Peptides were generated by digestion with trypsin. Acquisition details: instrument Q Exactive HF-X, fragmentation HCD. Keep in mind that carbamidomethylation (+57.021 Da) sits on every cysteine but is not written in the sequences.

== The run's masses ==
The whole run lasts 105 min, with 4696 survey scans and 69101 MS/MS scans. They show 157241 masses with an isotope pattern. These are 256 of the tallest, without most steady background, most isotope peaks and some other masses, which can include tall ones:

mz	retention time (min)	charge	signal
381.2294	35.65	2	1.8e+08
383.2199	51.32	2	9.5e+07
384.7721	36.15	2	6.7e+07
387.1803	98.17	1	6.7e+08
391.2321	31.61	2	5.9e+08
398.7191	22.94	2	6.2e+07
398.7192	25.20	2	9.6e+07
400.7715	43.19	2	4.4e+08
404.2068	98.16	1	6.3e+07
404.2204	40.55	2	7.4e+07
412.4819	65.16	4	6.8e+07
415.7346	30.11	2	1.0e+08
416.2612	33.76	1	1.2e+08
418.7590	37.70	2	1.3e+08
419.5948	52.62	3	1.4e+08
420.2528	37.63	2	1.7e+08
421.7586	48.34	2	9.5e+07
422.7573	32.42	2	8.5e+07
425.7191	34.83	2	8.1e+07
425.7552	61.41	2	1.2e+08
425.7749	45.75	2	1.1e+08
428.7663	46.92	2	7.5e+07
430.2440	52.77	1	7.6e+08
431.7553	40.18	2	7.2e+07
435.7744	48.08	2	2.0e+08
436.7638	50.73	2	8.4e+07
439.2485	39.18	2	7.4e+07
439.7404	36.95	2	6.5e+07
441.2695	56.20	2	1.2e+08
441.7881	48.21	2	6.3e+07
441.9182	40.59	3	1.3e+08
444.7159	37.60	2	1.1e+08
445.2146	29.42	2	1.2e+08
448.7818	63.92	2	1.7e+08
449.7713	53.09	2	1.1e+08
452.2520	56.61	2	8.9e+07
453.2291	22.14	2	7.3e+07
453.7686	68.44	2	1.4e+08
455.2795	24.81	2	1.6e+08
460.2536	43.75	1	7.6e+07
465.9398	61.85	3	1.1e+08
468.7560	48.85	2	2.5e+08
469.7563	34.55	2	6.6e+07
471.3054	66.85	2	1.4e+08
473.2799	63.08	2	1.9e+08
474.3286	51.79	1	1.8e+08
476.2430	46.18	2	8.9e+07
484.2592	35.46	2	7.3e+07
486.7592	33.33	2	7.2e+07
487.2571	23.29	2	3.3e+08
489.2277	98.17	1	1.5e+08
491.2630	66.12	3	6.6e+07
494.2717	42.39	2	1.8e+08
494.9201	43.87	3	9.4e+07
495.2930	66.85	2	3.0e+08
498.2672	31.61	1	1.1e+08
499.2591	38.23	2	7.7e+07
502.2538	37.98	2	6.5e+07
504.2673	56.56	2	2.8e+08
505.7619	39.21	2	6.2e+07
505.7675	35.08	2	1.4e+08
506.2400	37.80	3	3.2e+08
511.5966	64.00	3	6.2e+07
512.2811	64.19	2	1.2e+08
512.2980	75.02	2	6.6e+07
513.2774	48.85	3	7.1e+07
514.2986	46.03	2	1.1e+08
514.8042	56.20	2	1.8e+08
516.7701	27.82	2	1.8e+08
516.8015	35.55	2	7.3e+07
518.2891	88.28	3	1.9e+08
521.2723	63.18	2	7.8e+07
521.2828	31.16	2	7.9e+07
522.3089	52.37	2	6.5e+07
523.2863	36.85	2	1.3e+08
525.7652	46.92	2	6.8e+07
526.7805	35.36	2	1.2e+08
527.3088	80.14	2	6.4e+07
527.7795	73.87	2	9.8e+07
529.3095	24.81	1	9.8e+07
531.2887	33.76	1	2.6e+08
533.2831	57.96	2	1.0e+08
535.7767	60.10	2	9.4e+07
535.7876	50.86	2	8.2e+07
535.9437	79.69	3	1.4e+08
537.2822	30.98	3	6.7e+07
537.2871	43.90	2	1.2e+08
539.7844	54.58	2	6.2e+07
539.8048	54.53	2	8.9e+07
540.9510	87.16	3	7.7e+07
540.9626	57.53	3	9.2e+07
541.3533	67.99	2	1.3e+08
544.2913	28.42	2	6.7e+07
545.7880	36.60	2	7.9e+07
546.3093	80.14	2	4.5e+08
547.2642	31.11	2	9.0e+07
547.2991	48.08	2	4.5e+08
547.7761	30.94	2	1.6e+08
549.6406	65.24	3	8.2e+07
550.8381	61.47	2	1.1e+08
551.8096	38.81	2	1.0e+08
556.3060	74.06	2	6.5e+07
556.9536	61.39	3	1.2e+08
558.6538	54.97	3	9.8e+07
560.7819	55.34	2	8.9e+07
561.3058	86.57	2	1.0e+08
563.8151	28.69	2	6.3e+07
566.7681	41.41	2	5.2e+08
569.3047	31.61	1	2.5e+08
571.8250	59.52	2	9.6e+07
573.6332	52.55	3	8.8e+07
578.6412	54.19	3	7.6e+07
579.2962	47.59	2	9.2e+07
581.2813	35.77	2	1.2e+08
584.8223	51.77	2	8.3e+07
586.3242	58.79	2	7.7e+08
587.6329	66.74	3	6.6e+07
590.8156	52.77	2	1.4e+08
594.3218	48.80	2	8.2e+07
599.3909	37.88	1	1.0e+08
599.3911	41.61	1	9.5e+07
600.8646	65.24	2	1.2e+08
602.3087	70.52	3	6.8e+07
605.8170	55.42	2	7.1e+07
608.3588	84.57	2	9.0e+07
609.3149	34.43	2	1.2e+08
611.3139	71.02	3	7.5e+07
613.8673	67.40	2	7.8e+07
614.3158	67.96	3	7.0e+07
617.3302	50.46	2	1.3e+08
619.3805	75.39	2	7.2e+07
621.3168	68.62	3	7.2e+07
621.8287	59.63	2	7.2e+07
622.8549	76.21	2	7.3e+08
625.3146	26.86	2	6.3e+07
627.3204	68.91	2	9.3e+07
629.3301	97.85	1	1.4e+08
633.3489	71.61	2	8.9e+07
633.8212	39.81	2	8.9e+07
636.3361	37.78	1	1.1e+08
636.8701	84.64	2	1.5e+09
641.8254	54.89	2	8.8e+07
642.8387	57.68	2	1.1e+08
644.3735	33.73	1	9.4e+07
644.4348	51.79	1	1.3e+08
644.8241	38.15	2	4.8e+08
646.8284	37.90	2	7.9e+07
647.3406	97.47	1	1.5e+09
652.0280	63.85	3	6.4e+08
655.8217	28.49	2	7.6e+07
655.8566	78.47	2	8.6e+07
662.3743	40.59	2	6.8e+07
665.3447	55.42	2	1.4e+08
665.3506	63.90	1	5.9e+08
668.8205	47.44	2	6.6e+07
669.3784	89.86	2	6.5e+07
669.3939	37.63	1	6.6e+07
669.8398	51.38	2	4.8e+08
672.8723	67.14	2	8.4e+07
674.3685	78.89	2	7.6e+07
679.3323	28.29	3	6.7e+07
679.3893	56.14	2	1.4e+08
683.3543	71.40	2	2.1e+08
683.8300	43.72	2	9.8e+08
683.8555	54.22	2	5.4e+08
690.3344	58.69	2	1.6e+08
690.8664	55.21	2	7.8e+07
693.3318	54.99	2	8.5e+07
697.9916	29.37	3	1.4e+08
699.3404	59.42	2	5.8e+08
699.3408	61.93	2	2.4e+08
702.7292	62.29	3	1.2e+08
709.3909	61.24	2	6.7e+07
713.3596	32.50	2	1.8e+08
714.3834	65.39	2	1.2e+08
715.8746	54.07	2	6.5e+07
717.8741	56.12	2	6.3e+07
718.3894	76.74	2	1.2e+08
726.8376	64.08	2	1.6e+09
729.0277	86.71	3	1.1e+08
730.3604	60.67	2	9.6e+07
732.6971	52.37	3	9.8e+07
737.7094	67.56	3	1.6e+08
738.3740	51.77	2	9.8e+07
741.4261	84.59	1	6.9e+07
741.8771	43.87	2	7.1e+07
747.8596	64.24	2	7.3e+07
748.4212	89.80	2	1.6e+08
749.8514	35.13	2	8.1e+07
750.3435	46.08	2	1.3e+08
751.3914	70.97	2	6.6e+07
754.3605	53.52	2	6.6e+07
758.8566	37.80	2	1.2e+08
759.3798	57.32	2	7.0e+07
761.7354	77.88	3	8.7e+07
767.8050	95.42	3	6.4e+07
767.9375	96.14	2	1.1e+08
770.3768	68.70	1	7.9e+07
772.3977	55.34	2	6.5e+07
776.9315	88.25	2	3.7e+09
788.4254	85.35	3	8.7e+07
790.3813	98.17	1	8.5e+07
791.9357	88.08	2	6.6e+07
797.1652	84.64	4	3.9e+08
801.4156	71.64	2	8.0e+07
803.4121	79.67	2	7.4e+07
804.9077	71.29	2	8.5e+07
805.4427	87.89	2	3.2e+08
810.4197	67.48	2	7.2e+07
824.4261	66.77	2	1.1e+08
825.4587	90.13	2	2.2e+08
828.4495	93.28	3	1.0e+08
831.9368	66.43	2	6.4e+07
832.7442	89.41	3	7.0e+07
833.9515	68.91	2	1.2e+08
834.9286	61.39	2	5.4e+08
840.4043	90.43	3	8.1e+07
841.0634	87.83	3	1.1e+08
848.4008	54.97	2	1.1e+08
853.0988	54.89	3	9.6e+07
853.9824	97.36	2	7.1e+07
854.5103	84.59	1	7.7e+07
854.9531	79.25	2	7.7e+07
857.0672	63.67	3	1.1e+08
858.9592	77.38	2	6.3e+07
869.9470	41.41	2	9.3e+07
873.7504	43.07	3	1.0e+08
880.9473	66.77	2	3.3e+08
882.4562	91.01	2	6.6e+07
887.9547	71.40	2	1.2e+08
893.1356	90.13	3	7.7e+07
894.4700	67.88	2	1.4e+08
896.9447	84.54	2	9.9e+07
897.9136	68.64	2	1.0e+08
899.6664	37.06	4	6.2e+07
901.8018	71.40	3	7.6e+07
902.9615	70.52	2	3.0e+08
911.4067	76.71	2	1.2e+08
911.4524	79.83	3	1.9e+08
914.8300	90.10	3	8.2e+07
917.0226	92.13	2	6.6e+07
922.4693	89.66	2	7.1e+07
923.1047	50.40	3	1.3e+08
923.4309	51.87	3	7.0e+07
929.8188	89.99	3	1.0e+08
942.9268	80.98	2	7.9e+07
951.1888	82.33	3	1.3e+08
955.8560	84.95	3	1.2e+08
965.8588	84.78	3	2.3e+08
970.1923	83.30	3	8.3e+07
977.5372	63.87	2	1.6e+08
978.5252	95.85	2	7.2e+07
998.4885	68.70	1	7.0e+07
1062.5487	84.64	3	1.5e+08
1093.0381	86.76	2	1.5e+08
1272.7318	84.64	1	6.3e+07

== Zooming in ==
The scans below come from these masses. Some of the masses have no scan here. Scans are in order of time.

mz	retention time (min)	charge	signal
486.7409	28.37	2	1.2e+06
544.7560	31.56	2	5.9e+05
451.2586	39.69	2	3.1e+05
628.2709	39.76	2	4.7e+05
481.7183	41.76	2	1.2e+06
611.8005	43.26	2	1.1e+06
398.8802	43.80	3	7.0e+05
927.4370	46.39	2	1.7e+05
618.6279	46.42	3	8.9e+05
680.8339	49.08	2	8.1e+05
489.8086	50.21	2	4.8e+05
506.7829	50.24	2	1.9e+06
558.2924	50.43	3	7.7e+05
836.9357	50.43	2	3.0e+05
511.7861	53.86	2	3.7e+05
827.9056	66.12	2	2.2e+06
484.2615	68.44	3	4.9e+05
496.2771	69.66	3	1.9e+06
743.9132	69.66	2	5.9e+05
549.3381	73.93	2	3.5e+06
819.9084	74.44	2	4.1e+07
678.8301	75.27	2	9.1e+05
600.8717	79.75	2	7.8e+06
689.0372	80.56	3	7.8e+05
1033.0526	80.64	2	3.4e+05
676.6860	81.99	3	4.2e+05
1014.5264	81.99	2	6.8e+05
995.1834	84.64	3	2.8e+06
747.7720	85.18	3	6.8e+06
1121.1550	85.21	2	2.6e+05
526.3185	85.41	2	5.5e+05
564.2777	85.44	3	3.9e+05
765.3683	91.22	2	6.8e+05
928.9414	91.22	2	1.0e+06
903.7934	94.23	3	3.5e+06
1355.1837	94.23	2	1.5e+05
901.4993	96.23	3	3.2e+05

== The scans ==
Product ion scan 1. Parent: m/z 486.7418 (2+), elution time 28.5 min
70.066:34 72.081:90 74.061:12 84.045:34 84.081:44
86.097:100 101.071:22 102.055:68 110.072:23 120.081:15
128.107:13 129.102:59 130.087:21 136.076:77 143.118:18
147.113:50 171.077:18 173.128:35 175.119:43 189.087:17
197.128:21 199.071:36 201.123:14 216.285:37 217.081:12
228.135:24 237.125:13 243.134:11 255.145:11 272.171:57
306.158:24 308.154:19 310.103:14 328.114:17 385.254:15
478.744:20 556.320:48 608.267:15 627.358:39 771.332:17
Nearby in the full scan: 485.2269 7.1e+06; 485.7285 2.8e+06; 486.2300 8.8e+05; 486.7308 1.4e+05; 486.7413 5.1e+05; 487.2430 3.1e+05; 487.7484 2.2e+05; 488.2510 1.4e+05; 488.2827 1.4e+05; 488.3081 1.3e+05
Peptide call: ESEAGNLPR, secure, 99%
Peak annotations:
175.119  y1
272.171  y2
385.254  y3
556.320  y5
627.358  y6
217.081  b2
255.145  y2-NH3
199.071  b2-H2O
328.114  b3-H2O
102.055  a1
189.087  a2
70.066  imm P
84.045  imm E-H2O
86.097  imm L/I

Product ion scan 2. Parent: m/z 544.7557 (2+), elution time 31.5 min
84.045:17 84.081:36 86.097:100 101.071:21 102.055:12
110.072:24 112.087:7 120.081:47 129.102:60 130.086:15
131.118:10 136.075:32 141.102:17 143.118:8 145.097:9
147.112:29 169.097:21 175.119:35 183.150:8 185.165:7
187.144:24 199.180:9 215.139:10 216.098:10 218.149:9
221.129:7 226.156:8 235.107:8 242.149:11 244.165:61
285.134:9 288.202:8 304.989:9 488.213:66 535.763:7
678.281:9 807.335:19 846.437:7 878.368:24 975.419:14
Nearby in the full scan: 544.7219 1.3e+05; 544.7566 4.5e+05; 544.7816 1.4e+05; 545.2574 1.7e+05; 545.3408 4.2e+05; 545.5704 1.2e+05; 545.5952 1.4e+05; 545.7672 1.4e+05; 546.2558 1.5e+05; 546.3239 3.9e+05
Peptide call: IPAEEDQMR, secure, 99%
Peak annotations:
175.119  y1
678.281  y5
807.335  y6
878.368  y7
975.419  y8
488.213  y8++
183.150  a2
84.045  imm E-H2O
86.097  imm L/I
101.071  imm Q
102.055  imm E
112.087  imm R-NH3

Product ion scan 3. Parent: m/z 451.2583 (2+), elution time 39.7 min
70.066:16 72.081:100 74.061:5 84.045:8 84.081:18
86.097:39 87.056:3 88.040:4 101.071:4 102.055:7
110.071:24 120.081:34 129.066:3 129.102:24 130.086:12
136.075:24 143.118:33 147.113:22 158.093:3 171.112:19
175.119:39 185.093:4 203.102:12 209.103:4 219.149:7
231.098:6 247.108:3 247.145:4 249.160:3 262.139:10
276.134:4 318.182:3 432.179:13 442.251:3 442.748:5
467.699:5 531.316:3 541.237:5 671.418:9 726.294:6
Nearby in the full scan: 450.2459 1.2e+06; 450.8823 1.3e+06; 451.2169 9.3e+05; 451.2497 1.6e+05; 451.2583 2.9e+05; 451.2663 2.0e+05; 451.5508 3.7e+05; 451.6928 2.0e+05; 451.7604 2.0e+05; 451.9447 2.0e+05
Peptide call: TEAAQLIR, uncertain, 50%
Peak annotations:
175.119  y1
671.418  y6
231.098  b2
158.093  y1-NH3
74.061  a1
203.102  a2
442.251  parent-H2O++
442.748  parent-NH3++
84.045  imm E-H2O
86.097  imm L/I
101.071  imm Q
102.055  imm E

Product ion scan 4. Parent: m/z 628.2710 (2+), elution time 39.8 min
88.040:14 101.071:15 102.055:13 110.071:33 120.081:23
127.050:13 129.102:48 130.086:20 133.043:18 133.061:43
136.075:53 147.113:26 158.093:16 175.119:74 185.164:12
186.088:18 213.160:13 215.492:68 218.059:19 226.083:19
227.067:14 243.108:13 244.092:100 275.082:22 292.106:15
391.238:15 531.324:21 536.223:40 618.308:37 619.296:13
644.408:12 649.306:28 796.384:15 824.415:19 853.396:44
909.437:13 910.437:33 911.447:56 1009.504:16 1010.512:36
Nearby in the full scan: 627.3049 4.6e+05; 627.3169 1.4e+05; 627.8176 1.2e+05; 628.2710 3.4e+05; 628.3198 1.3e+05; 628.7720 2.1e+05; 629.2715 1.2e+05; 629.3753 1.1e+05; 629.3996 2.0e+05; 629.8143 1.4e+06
Peptide call: CGGQGFLSCNR, secure, 99%
Peak annotations:
175.119  y1
536.223  y4
649.306  y5
796.384  y6
853.396  y7
218.059  b2
275.082  b3
158.093  y1-NH3
133.043  a1
243.108  internal-GGQ
101.071  imm Q
120.081  imm F

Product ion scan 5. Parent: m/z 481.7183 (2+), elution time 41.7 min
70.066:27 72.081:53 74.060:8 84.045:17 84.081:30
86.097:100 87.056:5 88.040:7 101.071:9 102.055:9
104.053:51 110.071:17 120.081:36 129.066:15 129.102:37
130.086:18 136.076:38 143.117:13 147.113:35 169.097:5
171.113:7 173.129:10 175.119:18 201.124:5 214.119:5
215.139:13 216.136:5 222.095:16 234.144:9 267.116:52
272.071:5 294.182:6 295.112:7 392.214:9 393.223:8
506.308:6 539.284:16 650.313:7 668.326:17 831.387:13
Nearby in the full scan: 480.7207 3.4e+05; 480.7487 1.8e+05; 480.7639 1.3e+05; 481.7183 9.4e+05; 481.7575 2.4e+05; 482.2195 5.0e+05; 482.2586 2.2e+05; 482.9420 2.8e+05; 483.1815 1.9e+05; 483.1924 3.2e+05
Peptide call: MYEFGTSK, secure, 99%
Peak annotations:
147.113  y1
234.144  y2
392.214  y4
539.284  y5
668.326  y6
831.387  y7
295.112  b2
129.102  y1-H2O
130.086  y1-NH3
216.136  y2-H2O
650.313  y6-H2O
267.116  a2
74.060  imm T
84.045  imm E-H2O
84.081  imm K-NH3
102.055  imm E
104.053  imm M
120.081  imm F
136.076  imm Y

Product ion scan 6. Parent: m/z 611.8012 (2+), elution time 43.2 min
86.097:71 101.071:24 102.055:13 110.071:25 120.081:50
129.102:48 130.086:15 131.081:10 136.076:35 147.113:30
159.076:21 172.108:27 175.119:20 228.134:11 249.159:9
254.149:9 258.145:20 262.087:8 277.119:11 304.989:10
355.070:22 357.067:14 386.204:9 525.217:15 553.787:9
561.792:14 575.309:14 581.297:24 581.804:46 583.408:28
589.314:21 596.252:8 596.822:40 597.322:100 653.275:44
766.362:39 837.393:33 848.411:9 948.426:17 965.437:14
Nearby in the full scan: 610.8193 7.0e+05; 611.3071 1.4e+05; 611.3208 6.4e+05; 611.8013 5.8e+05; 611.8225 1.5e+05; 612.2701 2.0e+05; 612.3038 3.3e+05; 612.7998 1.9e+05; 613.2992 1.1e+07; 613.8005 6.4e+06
Peptide call: TGVQALGASCMK, secure, 99%
Peak annotations:
147.113  y1
525.217  y4
596.252  y5
653.275  y6
766.362  y7
837.393  y8
159.076  b2
258.145  b3
386.204  b4
129.102  y1-H2O
130.086  y1-NH3
948.426  y9-NH3
131.081  a2
86.097  imm L/I
101.071  imm Q

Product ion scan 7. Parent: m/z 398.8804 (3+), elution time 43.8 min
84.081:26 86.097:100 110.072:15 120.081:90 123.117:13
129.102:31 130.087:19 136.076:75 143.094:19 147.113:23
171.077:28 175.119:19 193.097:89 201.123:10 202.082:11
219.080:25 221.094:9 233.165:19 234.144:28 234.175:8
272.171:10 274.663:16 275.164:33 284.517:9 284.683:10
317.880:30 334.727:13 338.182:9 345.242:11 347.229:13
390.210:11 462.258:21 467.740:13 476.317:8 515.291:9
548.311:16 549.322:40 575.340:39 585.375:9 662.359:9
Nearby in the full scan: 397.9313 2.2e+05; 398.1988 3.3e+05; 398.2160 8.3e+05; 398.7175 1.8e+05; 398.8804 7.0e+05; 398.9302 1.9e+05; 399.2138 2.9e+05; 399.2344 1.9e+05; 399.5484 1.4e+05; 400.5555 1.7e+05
Peptide call: FISNAFDKPR, secure, 99%
Peak annotations:
175.119  y1
272.171  y2
515.291  y4
662.359  y5
467.740  y8++
233.165  a2
84.081  imm K-NH3
86.097  imm L/I
120.081  imm F

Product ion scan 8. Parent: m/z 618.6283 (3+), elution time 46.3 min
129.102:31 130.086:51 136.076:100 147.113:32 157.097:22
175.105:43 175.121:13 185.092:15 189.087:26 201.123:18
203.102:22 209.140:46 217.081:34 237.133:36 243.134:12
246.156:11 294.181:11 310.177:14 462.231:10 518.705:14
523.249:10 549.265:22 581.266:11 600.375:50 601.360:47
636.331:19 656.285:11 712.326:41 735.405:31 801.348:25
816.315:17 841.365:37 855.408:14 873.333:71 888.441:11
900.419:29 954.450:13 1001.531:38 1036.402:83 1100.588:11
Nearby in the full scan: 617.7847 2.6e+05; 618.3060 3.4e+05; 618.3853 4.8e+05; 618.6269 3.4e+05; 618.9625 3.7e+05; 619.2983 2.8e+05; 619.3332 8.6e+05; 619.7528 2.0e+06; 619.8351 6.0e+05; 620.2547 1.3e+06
Peptide call: VHDTQYGVIEYSSEAR, secure, 99%
Peak annotations:
175.121  y1
246.156  y2
462.231  y4
549.265  y5
712.326  y6
841.365  y7
954.450  y8
237.133  b2
581.266  b5
801.348  b7
900.419  b8
209.140  a2
136.076  imm Y

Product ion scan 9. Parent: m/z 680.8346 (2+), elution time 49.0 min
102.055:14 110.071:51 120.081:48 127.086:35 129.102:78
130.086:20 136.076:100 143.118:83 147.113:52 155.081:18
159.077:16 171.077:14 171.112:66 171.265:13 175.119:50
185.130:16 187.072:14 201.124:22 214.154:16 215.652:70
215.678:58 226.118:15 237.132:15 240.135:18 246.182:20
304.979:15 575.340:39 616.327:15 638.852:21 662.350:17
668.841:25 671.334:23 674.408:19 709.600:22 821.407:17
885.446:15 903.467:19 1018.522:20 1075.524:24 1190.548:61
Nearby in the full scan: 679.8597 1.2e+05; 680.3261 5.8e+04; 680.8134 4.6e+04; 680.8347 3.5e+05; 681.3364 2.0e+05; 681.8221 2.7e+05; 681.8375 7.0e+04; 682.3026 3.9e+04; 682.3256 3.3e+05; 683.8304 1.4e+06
Peptide call: VADGDNDVSELVK, secure, 99%
Peak annotations:
147.113  y1
246.182  y2
575.340  y5
674.408  y6
903.467  y8
1075.524  y10
1190.548  y11
171.112  b2
129.102  y1-H2O
130.086  y1-NH3
143.118  a2
102.055  imm E

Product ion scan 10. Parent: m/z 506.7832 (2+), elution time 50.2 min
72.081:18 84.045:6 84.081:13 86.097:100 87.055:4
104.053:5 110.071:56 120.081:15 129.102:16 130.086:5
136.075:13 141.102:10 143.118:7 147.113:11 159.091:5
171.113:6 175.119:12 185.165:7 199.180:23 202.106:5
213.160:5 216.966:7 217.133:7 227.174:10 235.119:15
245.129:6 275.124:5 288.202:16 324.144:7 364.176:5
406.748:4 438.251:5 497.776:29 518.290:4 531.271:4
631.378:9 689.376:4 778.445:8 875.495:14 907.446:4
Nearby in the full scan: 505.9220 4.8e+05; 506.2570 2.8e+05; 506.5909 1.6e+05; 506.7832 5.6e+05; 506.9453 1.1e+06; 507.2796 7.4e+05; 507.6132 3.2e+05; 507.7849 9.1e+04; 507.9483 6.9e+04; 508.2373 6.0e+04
Peptide call: HPFLTELR, secure, 99%
Peak annotations:
175.119  y1
288.202  y2
518.290  y4
631.378  y5
778.445  y6
875.495  y7
438.251  y7++
235.119  b2
364.176  b3-H2O
497.776  parent-H2O++
217.133  internal-PF-CO
245.129  internal-PF
84.045  imm E-H2O
86.097  imm L/I
110.071  imm H
120.081  imm F

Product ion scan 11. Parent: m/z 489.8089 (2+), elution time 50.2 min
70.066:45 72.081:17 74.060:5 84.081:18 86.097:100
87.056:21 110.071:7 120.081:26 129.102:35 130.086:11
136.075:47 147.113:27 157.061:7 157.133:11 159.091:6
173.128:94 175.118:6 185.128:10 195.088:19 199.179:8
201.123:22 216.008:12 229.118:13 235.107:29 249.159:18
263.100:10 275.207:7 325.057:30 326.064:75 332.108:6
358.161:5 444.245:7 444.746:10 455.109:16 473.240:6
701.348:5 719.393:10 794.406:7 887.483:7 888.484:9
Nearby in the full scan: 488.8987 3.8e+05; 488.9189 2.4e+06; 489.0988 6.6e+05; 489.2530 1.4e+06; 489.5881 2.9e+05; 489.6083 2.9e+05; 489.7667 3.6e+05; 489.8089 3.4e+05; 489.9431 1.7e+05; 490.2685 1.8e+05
Peptide call: no reliable match

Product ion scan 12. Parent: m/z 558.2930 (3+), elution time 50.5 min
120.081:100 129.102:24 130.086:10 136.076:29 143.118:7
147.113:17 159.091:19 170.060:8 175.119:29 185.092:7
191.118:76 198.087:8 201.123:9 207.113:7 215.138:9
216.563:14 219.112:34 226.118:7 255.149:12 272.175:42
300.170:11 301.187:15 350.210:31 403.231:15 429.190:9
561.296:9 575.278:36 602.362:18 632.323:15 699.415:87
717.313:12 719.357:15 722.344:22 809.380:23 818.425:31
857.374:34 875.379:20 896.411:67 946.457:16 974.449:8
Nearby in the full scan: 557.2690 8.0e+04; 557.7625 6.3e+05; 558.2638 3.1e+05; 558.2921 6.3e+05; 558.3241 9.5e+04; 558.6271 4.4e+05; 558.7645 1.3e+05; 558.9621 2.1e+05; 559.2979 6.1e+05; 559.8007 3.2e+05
Peptide call: RGTEESGASVPSILNR, probable, 90%
Peak annotations:
175.119  y1
602.362  y5
699.415  y6
350.210  y6++
717.313  b7
875.379  b9
974.449  b10
857.374  b9-H2O
429.190  b9-H2O++
946.457  a10

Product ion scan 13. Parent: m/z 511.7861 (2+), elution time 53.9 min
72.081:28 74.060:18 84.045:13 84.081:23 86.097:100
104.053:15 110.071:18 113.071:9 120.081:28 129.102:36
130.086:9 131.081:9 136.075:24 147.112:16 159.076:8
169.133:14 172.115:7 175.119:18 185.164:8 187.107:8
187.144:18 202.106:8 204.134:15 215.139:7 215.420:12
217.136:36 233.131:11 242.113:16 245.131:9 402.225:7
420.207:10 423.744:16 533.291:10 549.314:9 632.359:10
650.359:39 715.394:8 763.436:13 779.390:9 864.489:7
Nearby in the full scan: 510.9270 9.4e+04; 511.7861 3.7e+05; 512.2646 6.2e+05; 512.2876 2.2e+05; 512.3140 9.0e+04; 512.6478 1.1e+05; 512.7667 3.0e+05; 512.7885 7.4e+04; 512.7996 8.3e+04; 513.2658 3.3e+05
Peptide call: ASTITQVFR, secure, 99%
Peak annotations:
175.119  y1
549.314  y4
650.359  y5
763.436  y6
864.489  y7
159.076  b2
632.359  y5-H2O
423.744  y7-H2O++
242.113  b3-H2O
131.081  a2
187.144  internal-TI-CO
215.139  internal-TI
72.081  imm V
74.060  imm T
84.045  imm Q-NH3
86.097  imm L/I
120.081  imm F

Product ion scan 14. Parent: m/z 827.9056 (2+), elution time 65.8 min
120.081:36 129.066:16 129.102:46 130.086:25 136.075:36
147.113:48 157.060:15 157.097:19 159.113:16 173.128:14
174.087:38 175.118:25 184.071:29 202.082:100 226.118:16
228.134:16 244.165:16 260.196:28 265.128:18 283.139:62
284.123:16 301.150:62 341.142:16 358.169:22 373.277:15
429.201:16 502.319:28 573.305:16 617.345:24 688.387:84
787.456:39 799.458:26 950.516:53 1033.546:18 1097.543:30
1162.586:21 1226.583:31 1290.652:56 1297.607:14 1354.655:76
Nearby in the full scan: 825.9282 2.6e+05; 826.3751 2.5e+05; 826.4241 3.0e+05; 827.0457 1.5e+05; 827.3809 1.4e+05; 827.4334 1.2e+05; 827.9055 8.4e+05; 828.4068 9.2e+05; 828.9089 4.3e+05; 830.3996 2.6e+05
Peptide call: no reliable match

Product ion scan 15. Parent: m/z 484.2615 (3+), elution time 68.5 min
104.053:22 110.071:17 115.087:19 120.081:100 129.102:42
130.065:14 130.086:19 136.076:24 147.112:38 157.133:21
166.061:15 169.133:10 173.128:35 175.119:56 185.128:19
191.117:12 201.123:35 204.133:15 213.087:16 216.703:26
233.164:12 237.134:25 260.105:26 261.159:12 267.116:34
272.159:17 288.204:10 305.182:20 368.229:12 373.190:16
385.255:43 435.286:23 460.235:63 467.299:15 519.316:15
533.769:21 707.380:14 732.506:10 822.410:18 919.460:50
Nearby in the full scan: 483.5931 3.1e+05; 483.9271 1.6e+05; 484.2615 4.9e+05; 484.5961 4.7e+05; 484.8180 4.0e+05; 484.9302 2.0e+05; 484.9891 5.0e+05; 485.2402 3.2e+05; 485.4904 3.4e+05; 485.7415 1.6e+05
Peptide call: ISIAFPDEGAFKR, secure, 99%
Peak annotations:
175.119  y1
707.380  y6
822.410  y7
919.460  y8
460.235  y8++
533.769  y9++
201.123  b2
173.128  a2
157.133  internal-IA-CO
185.128  internal-IA
213.087  internal-PD
272.159  internal-SIA
120.081  imm F

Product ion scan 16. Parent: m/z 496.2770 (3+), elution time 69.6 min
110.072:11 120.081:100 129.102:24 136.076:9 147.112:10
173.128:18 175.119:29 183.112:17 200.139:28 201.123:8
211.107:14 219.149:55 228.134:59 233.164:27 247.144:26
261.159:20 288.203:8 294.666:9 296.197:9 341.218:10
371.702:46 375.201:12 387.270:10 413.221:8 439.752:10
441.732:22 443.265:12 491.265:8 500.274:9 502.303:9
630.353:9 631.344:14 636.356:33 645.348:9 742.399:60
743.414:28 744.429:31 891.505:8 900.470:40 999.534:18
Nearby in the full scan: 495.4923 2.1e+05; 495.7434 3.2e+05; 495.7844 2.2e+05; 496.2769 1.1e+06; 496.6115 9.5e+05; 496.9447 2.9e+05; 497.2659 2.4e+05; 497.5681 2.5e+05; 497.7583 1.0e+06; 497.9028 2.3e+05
Peptide call: INLFVGTPGHYLR, secure, 99%
Peak annotations:
175.119  y1
288.203  y2
294.666  y4++
645.348  y5
742.399  y6
371.702  y6++
900.470  y8
999.534  y9
500.274  y9++
630.353  y11++
228.134  b2
341.218  b3
413.221  y7-H2O++
441.732  y8-H2O++
491.265  y9-H2O++
211.107  b2-NH3
200.139  a2
219.149  internal-FV-CO
233.164  internal-LF-CO
247.144  internal-FV
261.159  internal-LF
375.201  internal-NLF
110.072  imm H
120.081  imm F
136.076  imm Y

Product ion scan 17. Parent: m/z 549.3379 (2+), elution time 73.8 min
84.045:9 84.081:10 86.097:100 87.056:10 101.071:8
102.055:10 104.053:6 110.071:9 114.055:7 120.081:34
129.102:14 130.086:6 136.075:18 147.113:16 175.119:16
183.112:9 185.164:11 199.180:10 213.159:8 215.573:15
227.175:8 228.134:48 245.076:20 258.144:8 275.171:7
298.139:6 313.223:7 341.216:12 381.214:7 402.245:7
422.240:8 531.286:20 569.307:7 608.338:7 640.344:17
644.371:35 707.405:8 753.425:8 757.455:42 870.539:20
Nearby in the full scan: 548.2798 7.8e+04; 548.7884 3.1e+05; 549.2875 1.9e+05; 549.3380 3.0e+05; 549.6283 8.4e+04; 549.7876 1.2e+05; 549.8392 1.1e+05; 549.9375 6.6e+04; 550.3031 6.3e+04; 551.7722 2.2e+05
Peptide call: GAVILLENLR, secure, 98%
Peak annotations:
175.119  y1
402.245  y3
531.286  y4
644.371  y5
757.455  y6
870.539  y7
228.134  b3
341.216  b4
101.071  a2
313.223  a4
185.164  internal-VI-CO
199.180  internal-IL-CO
213.159  internal-VI
227.175  internal-IL
84.045  imm E-H2O
86.097  imm L/I
87.056  imm N
102.055  imm E

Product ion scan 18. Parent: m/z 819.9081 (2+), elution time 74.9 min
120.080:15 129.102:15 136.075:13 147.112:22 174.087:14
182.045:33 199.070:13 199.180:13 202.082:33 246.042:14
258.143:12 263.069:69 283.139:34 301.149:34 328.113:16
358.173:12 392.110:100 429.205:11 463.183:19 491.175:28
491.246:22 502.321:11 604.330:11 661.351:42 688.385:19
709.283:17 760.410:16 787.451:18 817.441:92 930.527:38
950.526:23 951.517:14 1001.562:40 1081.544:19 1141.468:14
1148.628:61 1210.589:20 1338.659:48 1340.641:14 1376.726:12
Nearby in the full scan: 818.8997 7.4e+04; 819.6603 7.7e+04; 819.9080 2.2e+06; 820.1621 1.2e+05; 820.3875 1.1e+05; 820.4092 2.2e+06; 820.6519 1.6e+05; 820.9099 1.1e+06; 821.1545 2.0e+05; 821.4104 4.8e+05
Peptide call: unassigned

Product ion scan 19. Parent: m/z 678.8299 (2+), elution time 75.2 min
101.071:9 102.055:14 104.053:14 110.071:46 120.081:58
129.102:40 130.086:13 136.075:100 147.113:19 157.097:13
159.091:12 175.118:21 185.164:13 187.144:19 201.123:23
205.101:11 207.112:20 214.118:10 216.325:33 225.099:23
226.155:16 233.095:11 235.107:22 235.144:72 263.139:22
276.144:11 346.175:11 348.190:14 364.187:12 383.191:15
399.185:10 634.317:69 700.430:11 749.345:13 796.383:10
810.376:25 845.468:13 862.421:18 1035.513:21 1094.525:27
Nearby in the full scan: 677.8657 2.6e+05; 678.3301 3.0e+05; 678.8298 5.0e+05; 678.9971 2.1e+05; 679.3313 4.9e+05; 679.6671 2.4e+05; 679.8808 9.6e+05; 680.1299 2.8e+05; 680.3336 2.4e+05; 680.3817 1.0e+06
Peptide call: YVTMLDPFQDK, secure, 99%
Peak annotations:
147.113  y1
634.317  y5
749.345  y6
862.421  y7
1094.525  y9
263.139  b2
364.187  b3
129.102  y1-H2O
130.086  y1-NH3
346.175  b3-H2O
235.144  a2
201.123  internal-VT
205.101  internal-TM-CO
233.095  internal-TM
101.071  imm Q
104.053  imm M
120.081  imm F
136.075  imm Y

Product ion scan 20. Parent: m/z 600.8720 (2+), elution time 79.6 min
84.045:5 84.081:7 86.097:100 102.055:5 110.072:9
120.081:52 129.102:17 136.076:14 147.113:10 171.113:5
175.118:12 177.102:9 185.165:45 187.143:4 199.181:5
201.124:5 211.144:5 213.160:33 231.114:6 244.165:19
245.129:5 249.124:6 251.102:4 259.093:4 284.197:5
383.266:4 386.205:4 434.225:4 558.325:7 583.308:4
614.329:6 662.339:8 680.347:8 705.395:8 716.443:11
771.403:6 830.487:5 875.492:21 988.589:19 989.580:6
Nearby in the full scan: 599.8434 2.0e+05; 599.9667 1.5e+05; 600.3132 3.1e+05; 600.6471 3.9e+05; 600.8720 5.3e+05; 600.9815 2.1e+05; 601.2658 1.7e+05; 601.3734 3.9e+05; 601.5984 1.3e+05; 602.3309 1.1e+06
Peptide call: IVIGLFGGTVPK, secure, 99%
Peak annotations:
147.113  y1
244.165  y2
558.325  y6
705.395  y7
875.492  y9
988.589  y10
213.160  b2
383.266  b4
129.102  y1-H2O
185.165  a2
171.113  internal-IG
201.124  internal-TV
284.197  internal-IGL
84.081  imm K-NH3
86.097  imm L/I
120.081  imm F

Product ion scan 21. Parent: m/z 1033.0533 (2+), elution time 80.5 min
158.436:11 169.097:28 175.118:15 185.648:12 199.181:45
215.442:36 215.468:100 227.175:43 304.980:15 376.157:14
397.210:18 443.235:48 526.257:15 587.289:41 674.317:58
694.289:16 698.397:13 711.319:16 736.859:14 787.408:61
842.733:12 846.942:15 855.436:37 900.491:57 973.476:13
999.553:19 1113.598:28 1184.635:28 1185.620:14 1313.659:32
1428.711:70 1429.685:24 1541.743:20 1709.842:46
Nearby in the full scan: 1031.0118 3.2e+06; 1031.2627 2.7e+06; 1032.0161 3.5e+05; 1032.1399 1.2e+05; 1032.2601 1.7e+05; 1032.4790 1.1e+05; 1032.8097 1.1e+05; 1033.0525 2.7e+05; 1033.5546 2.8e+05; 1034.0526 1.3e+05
Peptide call: LIEPAIDEANVILSGSPGNR, secure, 99%
Peak annotations:
175.118  y1
443.235  y4
587.289  y6
674.317  y7
787.408  y8
900.491  y9
999.553  y10
1113.598  y11
1184.635  y12
1313.659  y13
1428.711  y14
855.436  y17++
227.175  b2
846.942  y17-NH3++
199.181  a2
169.097  internal-PA
397.210  internal-PAID

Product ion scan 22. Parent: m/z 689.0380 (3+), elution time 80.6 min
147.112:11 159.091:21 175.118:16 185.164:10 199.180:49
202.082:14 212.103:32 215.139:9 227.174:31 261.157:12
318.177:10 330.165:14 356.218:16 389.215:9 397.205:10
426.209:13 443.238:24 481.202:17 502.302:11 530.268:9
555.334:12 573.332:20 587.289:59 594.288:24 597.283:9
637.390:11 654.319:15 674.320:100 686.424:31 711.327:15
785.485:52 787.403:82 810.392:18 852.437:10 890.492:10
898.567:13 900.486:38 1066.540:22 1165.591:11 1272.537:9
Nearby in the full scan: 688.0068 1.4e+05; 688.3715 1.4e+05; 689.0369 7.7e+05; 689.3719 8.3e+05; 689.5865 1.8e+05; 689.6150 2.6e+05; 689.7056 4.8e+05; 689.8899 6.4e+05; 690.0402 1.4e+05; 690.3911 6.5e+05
Same neutral mass as scan 21, in a different charge state and at about the same time. Recurring here: that scan's b2, y1, y4, y6, y7, y8 and y9.
Peptide call: LIEPAIDEANVILSGSPGNR, secure, 99%
Peak annotations:
175.118  y1
443.238  y4
530.268  y5
587.289  y6
674.320  y7
787.403  y8
900.486  y9
227.174  b2
356.218  b3
637.390  b6
1066.540  b10
426.209  y4-NH3
199.180  a2
397.205  internal-PAID
597.283  internal-PAIDEA

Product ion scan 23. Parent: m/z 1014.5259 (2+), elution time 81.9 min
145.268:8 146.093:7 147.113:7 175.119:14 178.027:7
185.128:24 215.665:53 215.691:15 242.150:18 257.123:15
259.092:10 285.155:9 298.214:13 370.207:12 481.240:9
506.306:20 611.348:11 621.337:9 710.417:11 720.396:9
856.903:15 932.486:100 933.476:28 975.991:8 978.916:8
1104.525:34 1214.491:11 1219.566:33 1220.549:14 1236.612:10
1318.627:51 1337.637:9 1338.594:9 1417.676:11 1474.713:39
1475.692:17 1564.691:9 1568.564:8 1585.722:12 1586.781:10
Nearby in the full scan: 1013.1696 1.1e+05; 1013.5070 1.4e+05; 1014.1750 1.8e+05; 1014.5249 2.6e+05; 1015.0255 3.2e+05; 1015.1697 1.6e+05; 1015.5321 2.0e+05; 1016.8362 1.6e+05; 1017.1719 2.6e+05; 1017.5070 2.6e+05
Peptide call: ALIQQGVVDGDPDVD[Methyl]AVFR, favoured, 65%; else ALIQQGVVDGDPDVDAVFR[Methyl], outside chance, 5%
Peak annotations, taking the likeliest candidate:
175.119  y1
621.337  y5
720.396  y6
932.486  y8
1104.525  y10
1219.566  y11
1318.627  y12
1417.676  y13
1474.713  y14
185.128  b2
298.214  b3
611.348  b6
710.417  b7
1585.722  y15-NH3
856.903  y16-H2O++
242.150  internal-IQ
257.123  internal-QQ
285.155  internal-QGV
370.207  internal-IQQ

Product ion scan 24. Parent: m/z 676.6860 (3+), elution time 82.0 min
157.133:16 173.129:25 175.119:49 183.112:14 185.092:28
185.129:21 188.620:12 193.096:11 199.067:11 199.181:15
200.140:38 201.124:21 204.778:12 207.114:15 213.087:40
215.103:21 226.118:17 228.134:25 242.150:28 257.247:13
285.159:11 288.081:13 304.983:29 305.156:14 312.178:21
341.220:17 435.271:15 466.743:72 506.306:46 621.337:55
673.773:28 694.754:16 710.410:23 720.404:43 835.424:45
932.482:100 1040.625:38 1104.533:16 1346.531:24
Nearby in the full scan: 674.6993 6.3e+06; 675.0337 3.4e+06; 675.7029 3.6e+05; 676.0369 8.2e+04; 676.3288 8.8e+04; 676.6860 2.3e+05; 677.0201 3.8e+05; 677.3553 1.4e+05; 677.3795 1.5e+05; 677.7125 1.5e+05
Peptide call: ALIQQGVVDGDPDVDAVFR[Methyl], outside chance, 35%; else ALIQQGVVDGDPDVD[Methyl]AVFR, outside chance, 15%
Peak annotations, taking the likeliest candidate:
435.271  y3
506.306  y4
621.337  y5
720.404  y6
835.424  y7
932.482  y8
466.743  y8++
1104.533  y10
185.129  b2
710.410  b7
157.133  a2
185.092  internal-DP-CO
213.087  internal-DP
215.103  internal-VD
242.150  internal-IQ
288.081  internal-DGD

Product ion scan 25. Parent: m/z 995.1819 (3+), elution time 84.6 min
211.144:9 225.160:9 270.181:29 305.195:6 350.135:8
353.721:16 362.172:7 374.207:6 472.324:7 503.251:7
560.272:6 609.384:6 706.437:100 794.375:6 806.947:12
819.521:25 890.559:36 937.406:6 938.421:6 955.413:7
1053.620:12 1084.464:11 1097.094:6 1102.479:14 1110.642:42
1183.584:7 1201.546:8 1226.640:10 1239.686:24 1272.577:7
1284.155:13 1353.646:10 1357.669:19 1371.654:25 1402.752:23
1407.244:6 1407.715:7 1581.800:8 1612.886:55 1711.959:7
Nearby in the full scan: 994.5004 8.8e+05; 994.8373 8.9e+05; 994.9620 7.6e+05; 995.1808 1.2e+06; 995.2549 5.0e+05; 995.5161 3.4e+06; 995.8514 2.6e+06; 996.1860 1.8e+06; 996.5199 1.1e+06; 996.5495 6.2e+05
Peptide call: GIVFDSGDGVSHTVPIYEGYALPHAILR, secure, 99%
Peak annotations:
472.324  y4
609.384  y5
305.195  y5++
706.437  y6
353.721  y6++
819.521  y7
890.559  y8
1053.620  y9
1110.642  y10
1239.686  y11
1402.752  y12
1612.886  y14
806.947  y14++
1711.959  y15
1097.094  y20++
1226.640  y23++
1284.155  y24++
270.181  b3
1272.577  b13
1371.654  b14
1581.800  b16
1353.646  b14-H2O
211.144  internal-PI
350.135  internal-FDS
362.172  internal-VFD
374.207  internal-PIY
503.251  internal-PIYE
560.272  internal-PIYEG

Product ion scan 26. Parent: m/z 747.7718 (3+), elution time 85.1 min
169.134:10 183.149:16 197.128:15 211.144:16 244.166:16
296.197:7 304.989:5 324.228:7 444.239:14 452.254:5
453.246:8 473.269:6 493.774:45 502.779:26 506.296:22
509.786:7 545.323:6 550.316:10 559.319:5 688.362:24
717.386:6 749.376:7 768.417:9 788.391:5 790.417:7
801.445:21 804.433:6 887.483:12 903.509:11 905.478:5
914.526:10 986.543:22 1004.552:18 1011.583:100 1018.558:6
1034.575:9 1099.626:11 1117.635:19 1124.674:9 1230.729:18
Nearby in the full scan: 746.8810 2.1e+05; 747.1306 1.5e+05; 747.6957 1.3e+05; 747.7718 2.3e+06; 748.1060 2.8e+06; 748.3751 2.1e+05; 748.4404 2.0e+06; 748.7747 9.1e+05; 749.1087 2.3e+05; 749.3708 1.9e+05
Peptide call: VPVVGGHSGITILPLLSQTQPK, secure, 99%
Peak annotations:
244.166  y2
473.269  y4
688.362  y6
801.445  y7
914.526  y8
1011.583  y9
506.296  y9++
1124.674  y10
197.128  b2
296.197  b3
790.417  b9
903.509  b10
452.254  b10++
1004.552  b11
502.779  b11++
1117.635  b12
559.319  b12++
1230.729  b13
986.543  b11-H2O
493.774  b11-H2O++
1099.626  b12-H2O
550.316  b12-H2O++
169.134  a2
183.149  internal-LP-CO
211.144  internal-LP
324.228  internal-ILP

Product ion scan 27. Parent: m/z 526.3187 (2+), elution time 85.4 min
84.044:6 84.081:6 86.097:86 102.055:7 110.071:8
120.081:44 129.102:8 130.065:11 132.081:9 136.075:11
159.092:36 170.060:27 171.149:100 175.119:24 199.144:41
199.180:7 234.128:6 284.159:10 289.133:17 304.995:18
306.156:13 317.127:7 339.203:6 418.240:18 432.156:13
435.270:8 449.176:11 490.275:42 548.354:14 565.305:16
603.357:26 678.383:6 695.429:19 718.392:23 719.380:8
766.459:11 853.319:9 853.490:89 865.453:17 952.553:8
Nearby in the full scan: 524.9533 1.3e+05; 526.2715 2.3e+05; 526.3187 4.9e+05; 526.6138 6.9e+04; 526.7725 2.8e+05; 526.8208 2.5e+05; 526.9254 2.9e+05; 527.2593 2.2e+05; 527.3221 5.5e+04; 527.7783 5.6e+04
Peptide call: VVSAFLFLR, secure, 99%
Peak annotations:
175.119  y1
435.270  y3
548.354  y4
695.429  y5
766.459  y6
853.490  y7
952.553  y8
199.144  b2
418.240  y3-NH3
339.203  b4-H2O
171.149  a2
86.097  imm L/I
120.081  imm F

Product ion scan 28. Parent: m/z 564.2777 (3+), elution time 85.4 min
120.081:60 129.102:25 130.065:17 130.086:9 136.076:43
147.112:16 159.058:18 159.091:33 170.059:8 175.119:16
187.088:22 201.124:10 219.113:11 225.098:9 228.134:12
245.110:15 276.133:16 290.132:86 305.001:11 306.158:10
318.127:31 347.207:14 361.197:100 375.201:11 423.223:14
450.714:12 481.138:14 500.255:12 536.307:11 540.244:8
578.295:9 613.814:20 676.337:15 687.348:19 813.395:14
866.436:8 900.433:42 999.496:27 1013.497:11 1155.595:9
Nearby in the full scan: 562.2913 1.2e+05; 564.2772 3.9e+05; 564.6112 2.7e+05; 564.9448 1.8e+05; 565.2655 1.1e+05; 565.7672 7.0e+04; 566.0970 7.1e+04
Peptide call: MWFAGVVSHSLDWR, secure, 99%
Peak annotations:
175.119  y1
361.197  y2
676.337  y5
813.395  y6
900.433  y7
450.714  y7++
999.496  y8
500.255  y8++
1155.595  y10
578.295  y10++
613.814  y11++
687.348  y12++
318.127  b2
290.132  a2
201.124  internal-SL
219.113  internal-FA
225.098  internal-SH
228.134  internal-AGV
276.133  internal-FAG
375.201  internal-FAGV
120.081  imm F
159.091  imm W

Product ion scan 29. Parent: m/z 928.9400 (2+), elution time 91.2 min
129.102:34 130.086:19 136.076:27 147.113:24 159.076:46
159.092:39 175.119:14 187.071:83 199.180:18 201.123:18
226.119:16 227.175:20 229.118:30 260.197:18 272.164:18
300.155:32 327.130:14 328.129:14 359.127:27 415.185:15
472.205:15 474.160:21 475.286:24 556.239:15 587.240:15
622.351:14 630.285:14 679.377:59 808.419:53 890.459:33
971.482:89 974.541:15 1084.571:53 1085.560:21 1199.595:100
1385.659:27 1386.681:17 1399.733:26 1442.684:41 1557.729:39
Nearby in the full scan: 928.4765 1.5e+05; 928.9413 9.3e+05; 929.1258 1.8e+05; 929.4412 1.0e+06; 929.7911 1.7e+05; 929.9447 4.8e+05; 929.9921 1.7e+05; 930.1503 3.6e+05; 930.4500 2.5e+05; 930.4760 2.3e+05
Peptide call: DALDGWDLYEGFNTLK, secure, 99%
Peak annotations:
147.113  y1
260.197  y2
475.286  y4
622.351  y5
679.377  y6
808.419  y7
971.482  y8
1084.571  y9
1199.595  y10
1385.659  y11
1442.684  y12
1557.729  y13
187.071  b2
300.155  b3
415.185  b4
472.205  b5
129.102  y1-H2O
130.086  y1-NH3
159.076  a2
272.164  a3
201.123  internal-LD-CO
229.118  internal-LD
474.160  internal-DGWD
136.076  imm Y
159.092  imm W

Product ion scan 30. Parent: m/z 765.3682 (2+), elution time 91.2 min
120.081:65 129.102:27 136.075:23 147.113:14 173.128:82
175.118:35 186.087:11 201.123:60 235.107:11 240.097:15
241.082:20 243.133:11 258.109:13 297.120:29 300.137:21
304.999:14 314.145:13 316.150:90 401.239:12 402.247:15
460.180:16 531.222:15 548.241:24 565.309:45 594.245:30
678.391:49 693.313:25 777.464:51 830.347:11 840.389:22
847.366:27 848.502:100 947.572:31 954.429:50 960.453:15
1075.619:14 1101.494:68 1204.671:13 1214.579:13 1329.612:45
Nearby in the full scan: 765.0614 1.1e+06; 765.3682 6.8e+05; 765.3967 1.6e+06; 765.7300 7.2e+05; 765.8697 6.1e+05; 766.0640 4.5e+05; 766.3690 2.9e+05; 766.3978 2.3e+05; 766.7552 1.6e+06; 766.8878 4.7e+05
Peptide call: TVDIFNFVCQMR, secure, 99%
Peak annotations:
175.118  y1
594.245  y4
693.313  y5
840.389  y6
954.429  y7
1101.494  y8
1214.579  y9
1329.612  y10
201.123  b2
316.150  b3
173.128  a2
120.081  imm F

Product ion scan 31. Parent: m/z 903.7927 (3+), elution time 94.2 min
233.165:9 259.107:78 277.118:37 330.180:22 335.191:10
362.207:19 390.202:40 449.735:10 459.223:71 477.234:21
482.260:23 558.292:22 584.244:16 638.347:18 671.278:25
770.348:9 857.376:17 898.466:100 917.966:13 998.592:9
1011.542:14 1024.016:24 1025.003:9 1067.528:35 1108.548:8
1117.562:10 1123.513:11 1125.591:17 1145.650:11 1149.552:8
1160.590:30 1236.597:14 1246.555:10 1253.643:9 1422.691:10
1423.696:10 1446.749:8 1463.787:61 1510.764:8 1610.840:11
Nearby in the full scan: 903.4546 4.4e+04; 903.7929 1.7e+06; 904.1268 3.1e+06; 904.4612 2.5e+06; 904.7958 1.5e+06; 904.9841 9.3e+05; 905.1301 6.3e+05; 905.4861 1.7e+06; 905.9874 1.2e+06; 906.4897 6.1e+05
Peptide call: [Acetyl]-SFISVSPDSHFPIQNLPYGVFSTK, secure, 99%
Peak annotations:
335.191  y3
482.260  y4
638.347  y6
898.466  y8
449.735  y8++
1011.542  y9
1125.591  y10
1253.643  y11
1463.787  y13
1610.840  y14
917.966  y16++
1024.016  y18++
1067.528  y19++
1160.590  y21++
277.118  b2
390.202  b3
477.234  b4
1246.555  b11
1446.749  y13-NH3
259.107  b2-H2O
459.223  b4-H2O
558.292  b5-H2O
362.207  a3
584.244  internal-PDSHF

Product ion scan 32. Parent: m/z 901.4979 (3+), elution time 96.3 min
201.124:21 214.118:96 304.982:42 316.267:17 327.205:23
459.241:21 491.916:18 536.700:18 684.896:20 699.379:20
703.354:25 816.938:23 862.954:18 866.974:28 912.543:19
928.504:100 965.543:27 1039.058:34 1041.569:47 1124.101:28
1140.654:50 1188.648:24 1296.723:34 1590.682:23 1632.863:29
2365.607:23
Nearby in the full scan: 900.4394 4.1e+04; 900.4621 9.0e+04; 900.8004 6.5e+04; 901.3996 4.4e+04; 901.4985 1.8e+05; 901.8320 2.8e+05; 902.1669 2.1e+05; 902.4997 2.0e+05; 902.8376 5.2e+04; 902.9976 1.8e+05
Peptide call: VNLEGIFQAVYTAGVVLPKPVATCR, probable, 85%
Peak annotations:
703.354  y6
928.504  y8
1041.569  y9
1140.654  y10
1296.723  y12
965.543  y18++
1039.058  y19++
1124.101  y21++
1188.648  y22++
214.118  b2
327.205  b3

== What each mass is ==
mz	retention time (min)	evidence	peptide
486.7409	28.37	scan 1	ESEAGNLPR
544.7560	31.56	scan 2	IPAEEDQMR
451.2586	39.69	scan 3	TEAAQLIR (uncertain)
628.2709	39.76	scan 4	CGGQGFLSCNR
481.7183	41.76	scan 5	MYEFGTSK
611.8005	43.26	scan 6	TGVQALGASCMK
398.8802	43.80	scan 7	FISNAFDKPR
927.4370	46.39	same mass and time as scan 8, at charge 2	VHDTQYGVIEYSSEAR
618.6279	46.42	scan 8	VHDTQYGVIEYSSEAR
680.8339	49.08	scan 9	VADGDNDVSELVK
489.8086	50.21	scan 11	no label
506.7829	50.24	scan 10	HPFLTELR
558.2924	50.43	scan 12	RGTEESGASVPSILNR
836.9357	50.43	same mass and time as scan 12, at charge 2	RGTEESGASVPSILNR
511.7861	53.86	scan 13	ASTITQVFR
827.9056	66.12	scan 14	no label
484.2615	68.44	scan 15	ISIAFPDEGAFKR
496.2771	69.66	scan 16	INLFVGTPGHYLR
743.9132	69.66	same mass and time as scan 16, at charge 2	INLFVGTPGHYLR
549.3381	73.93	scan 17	GAVILLENLR
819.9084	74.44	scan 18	no label
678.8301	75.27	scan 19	YVTMLDPFQDK
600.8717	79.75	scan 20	IVIGLFGGTVPK
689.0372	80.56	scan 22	LIEPAIDEANVILSGSPGNR
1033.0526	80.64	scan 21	LIEPAIDEANVILSGSPGNR
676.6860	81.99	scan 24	ALIQQGVVDGDPDVDAVFR[Methyl] (only a guess)
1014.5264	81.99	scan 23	ALIQQGVVDGDPDVD[Methyl]AVFR (uncertain)
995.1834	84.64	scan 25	GIVFDSGDGVSHTVPIYEGYALPHAILR
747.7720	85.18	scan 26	VPVVGGHSGITILPLLSQTQPK
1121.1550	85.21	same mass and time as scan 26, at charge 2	VPVVGGHSGITILPLLSQTQPK
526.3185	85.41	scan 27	VVSAFLFLR
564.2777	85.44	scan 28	MWFAGVVSHSLDWR
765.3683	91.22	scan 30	TVDIFNFVCQMR
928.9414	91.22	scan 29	DALDGWDLYEGFNTLK
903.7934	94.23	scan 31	[Acetyl]-SFISVSPDSHFPIQNLPYGVFSTK
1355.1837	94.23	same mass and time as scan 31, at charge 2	[Acetyl]-SFISVSPDSHFPIQNLPYGVFSTK
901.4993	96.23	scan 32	VNLEGIFQAVYTAGVVLPKPVATCR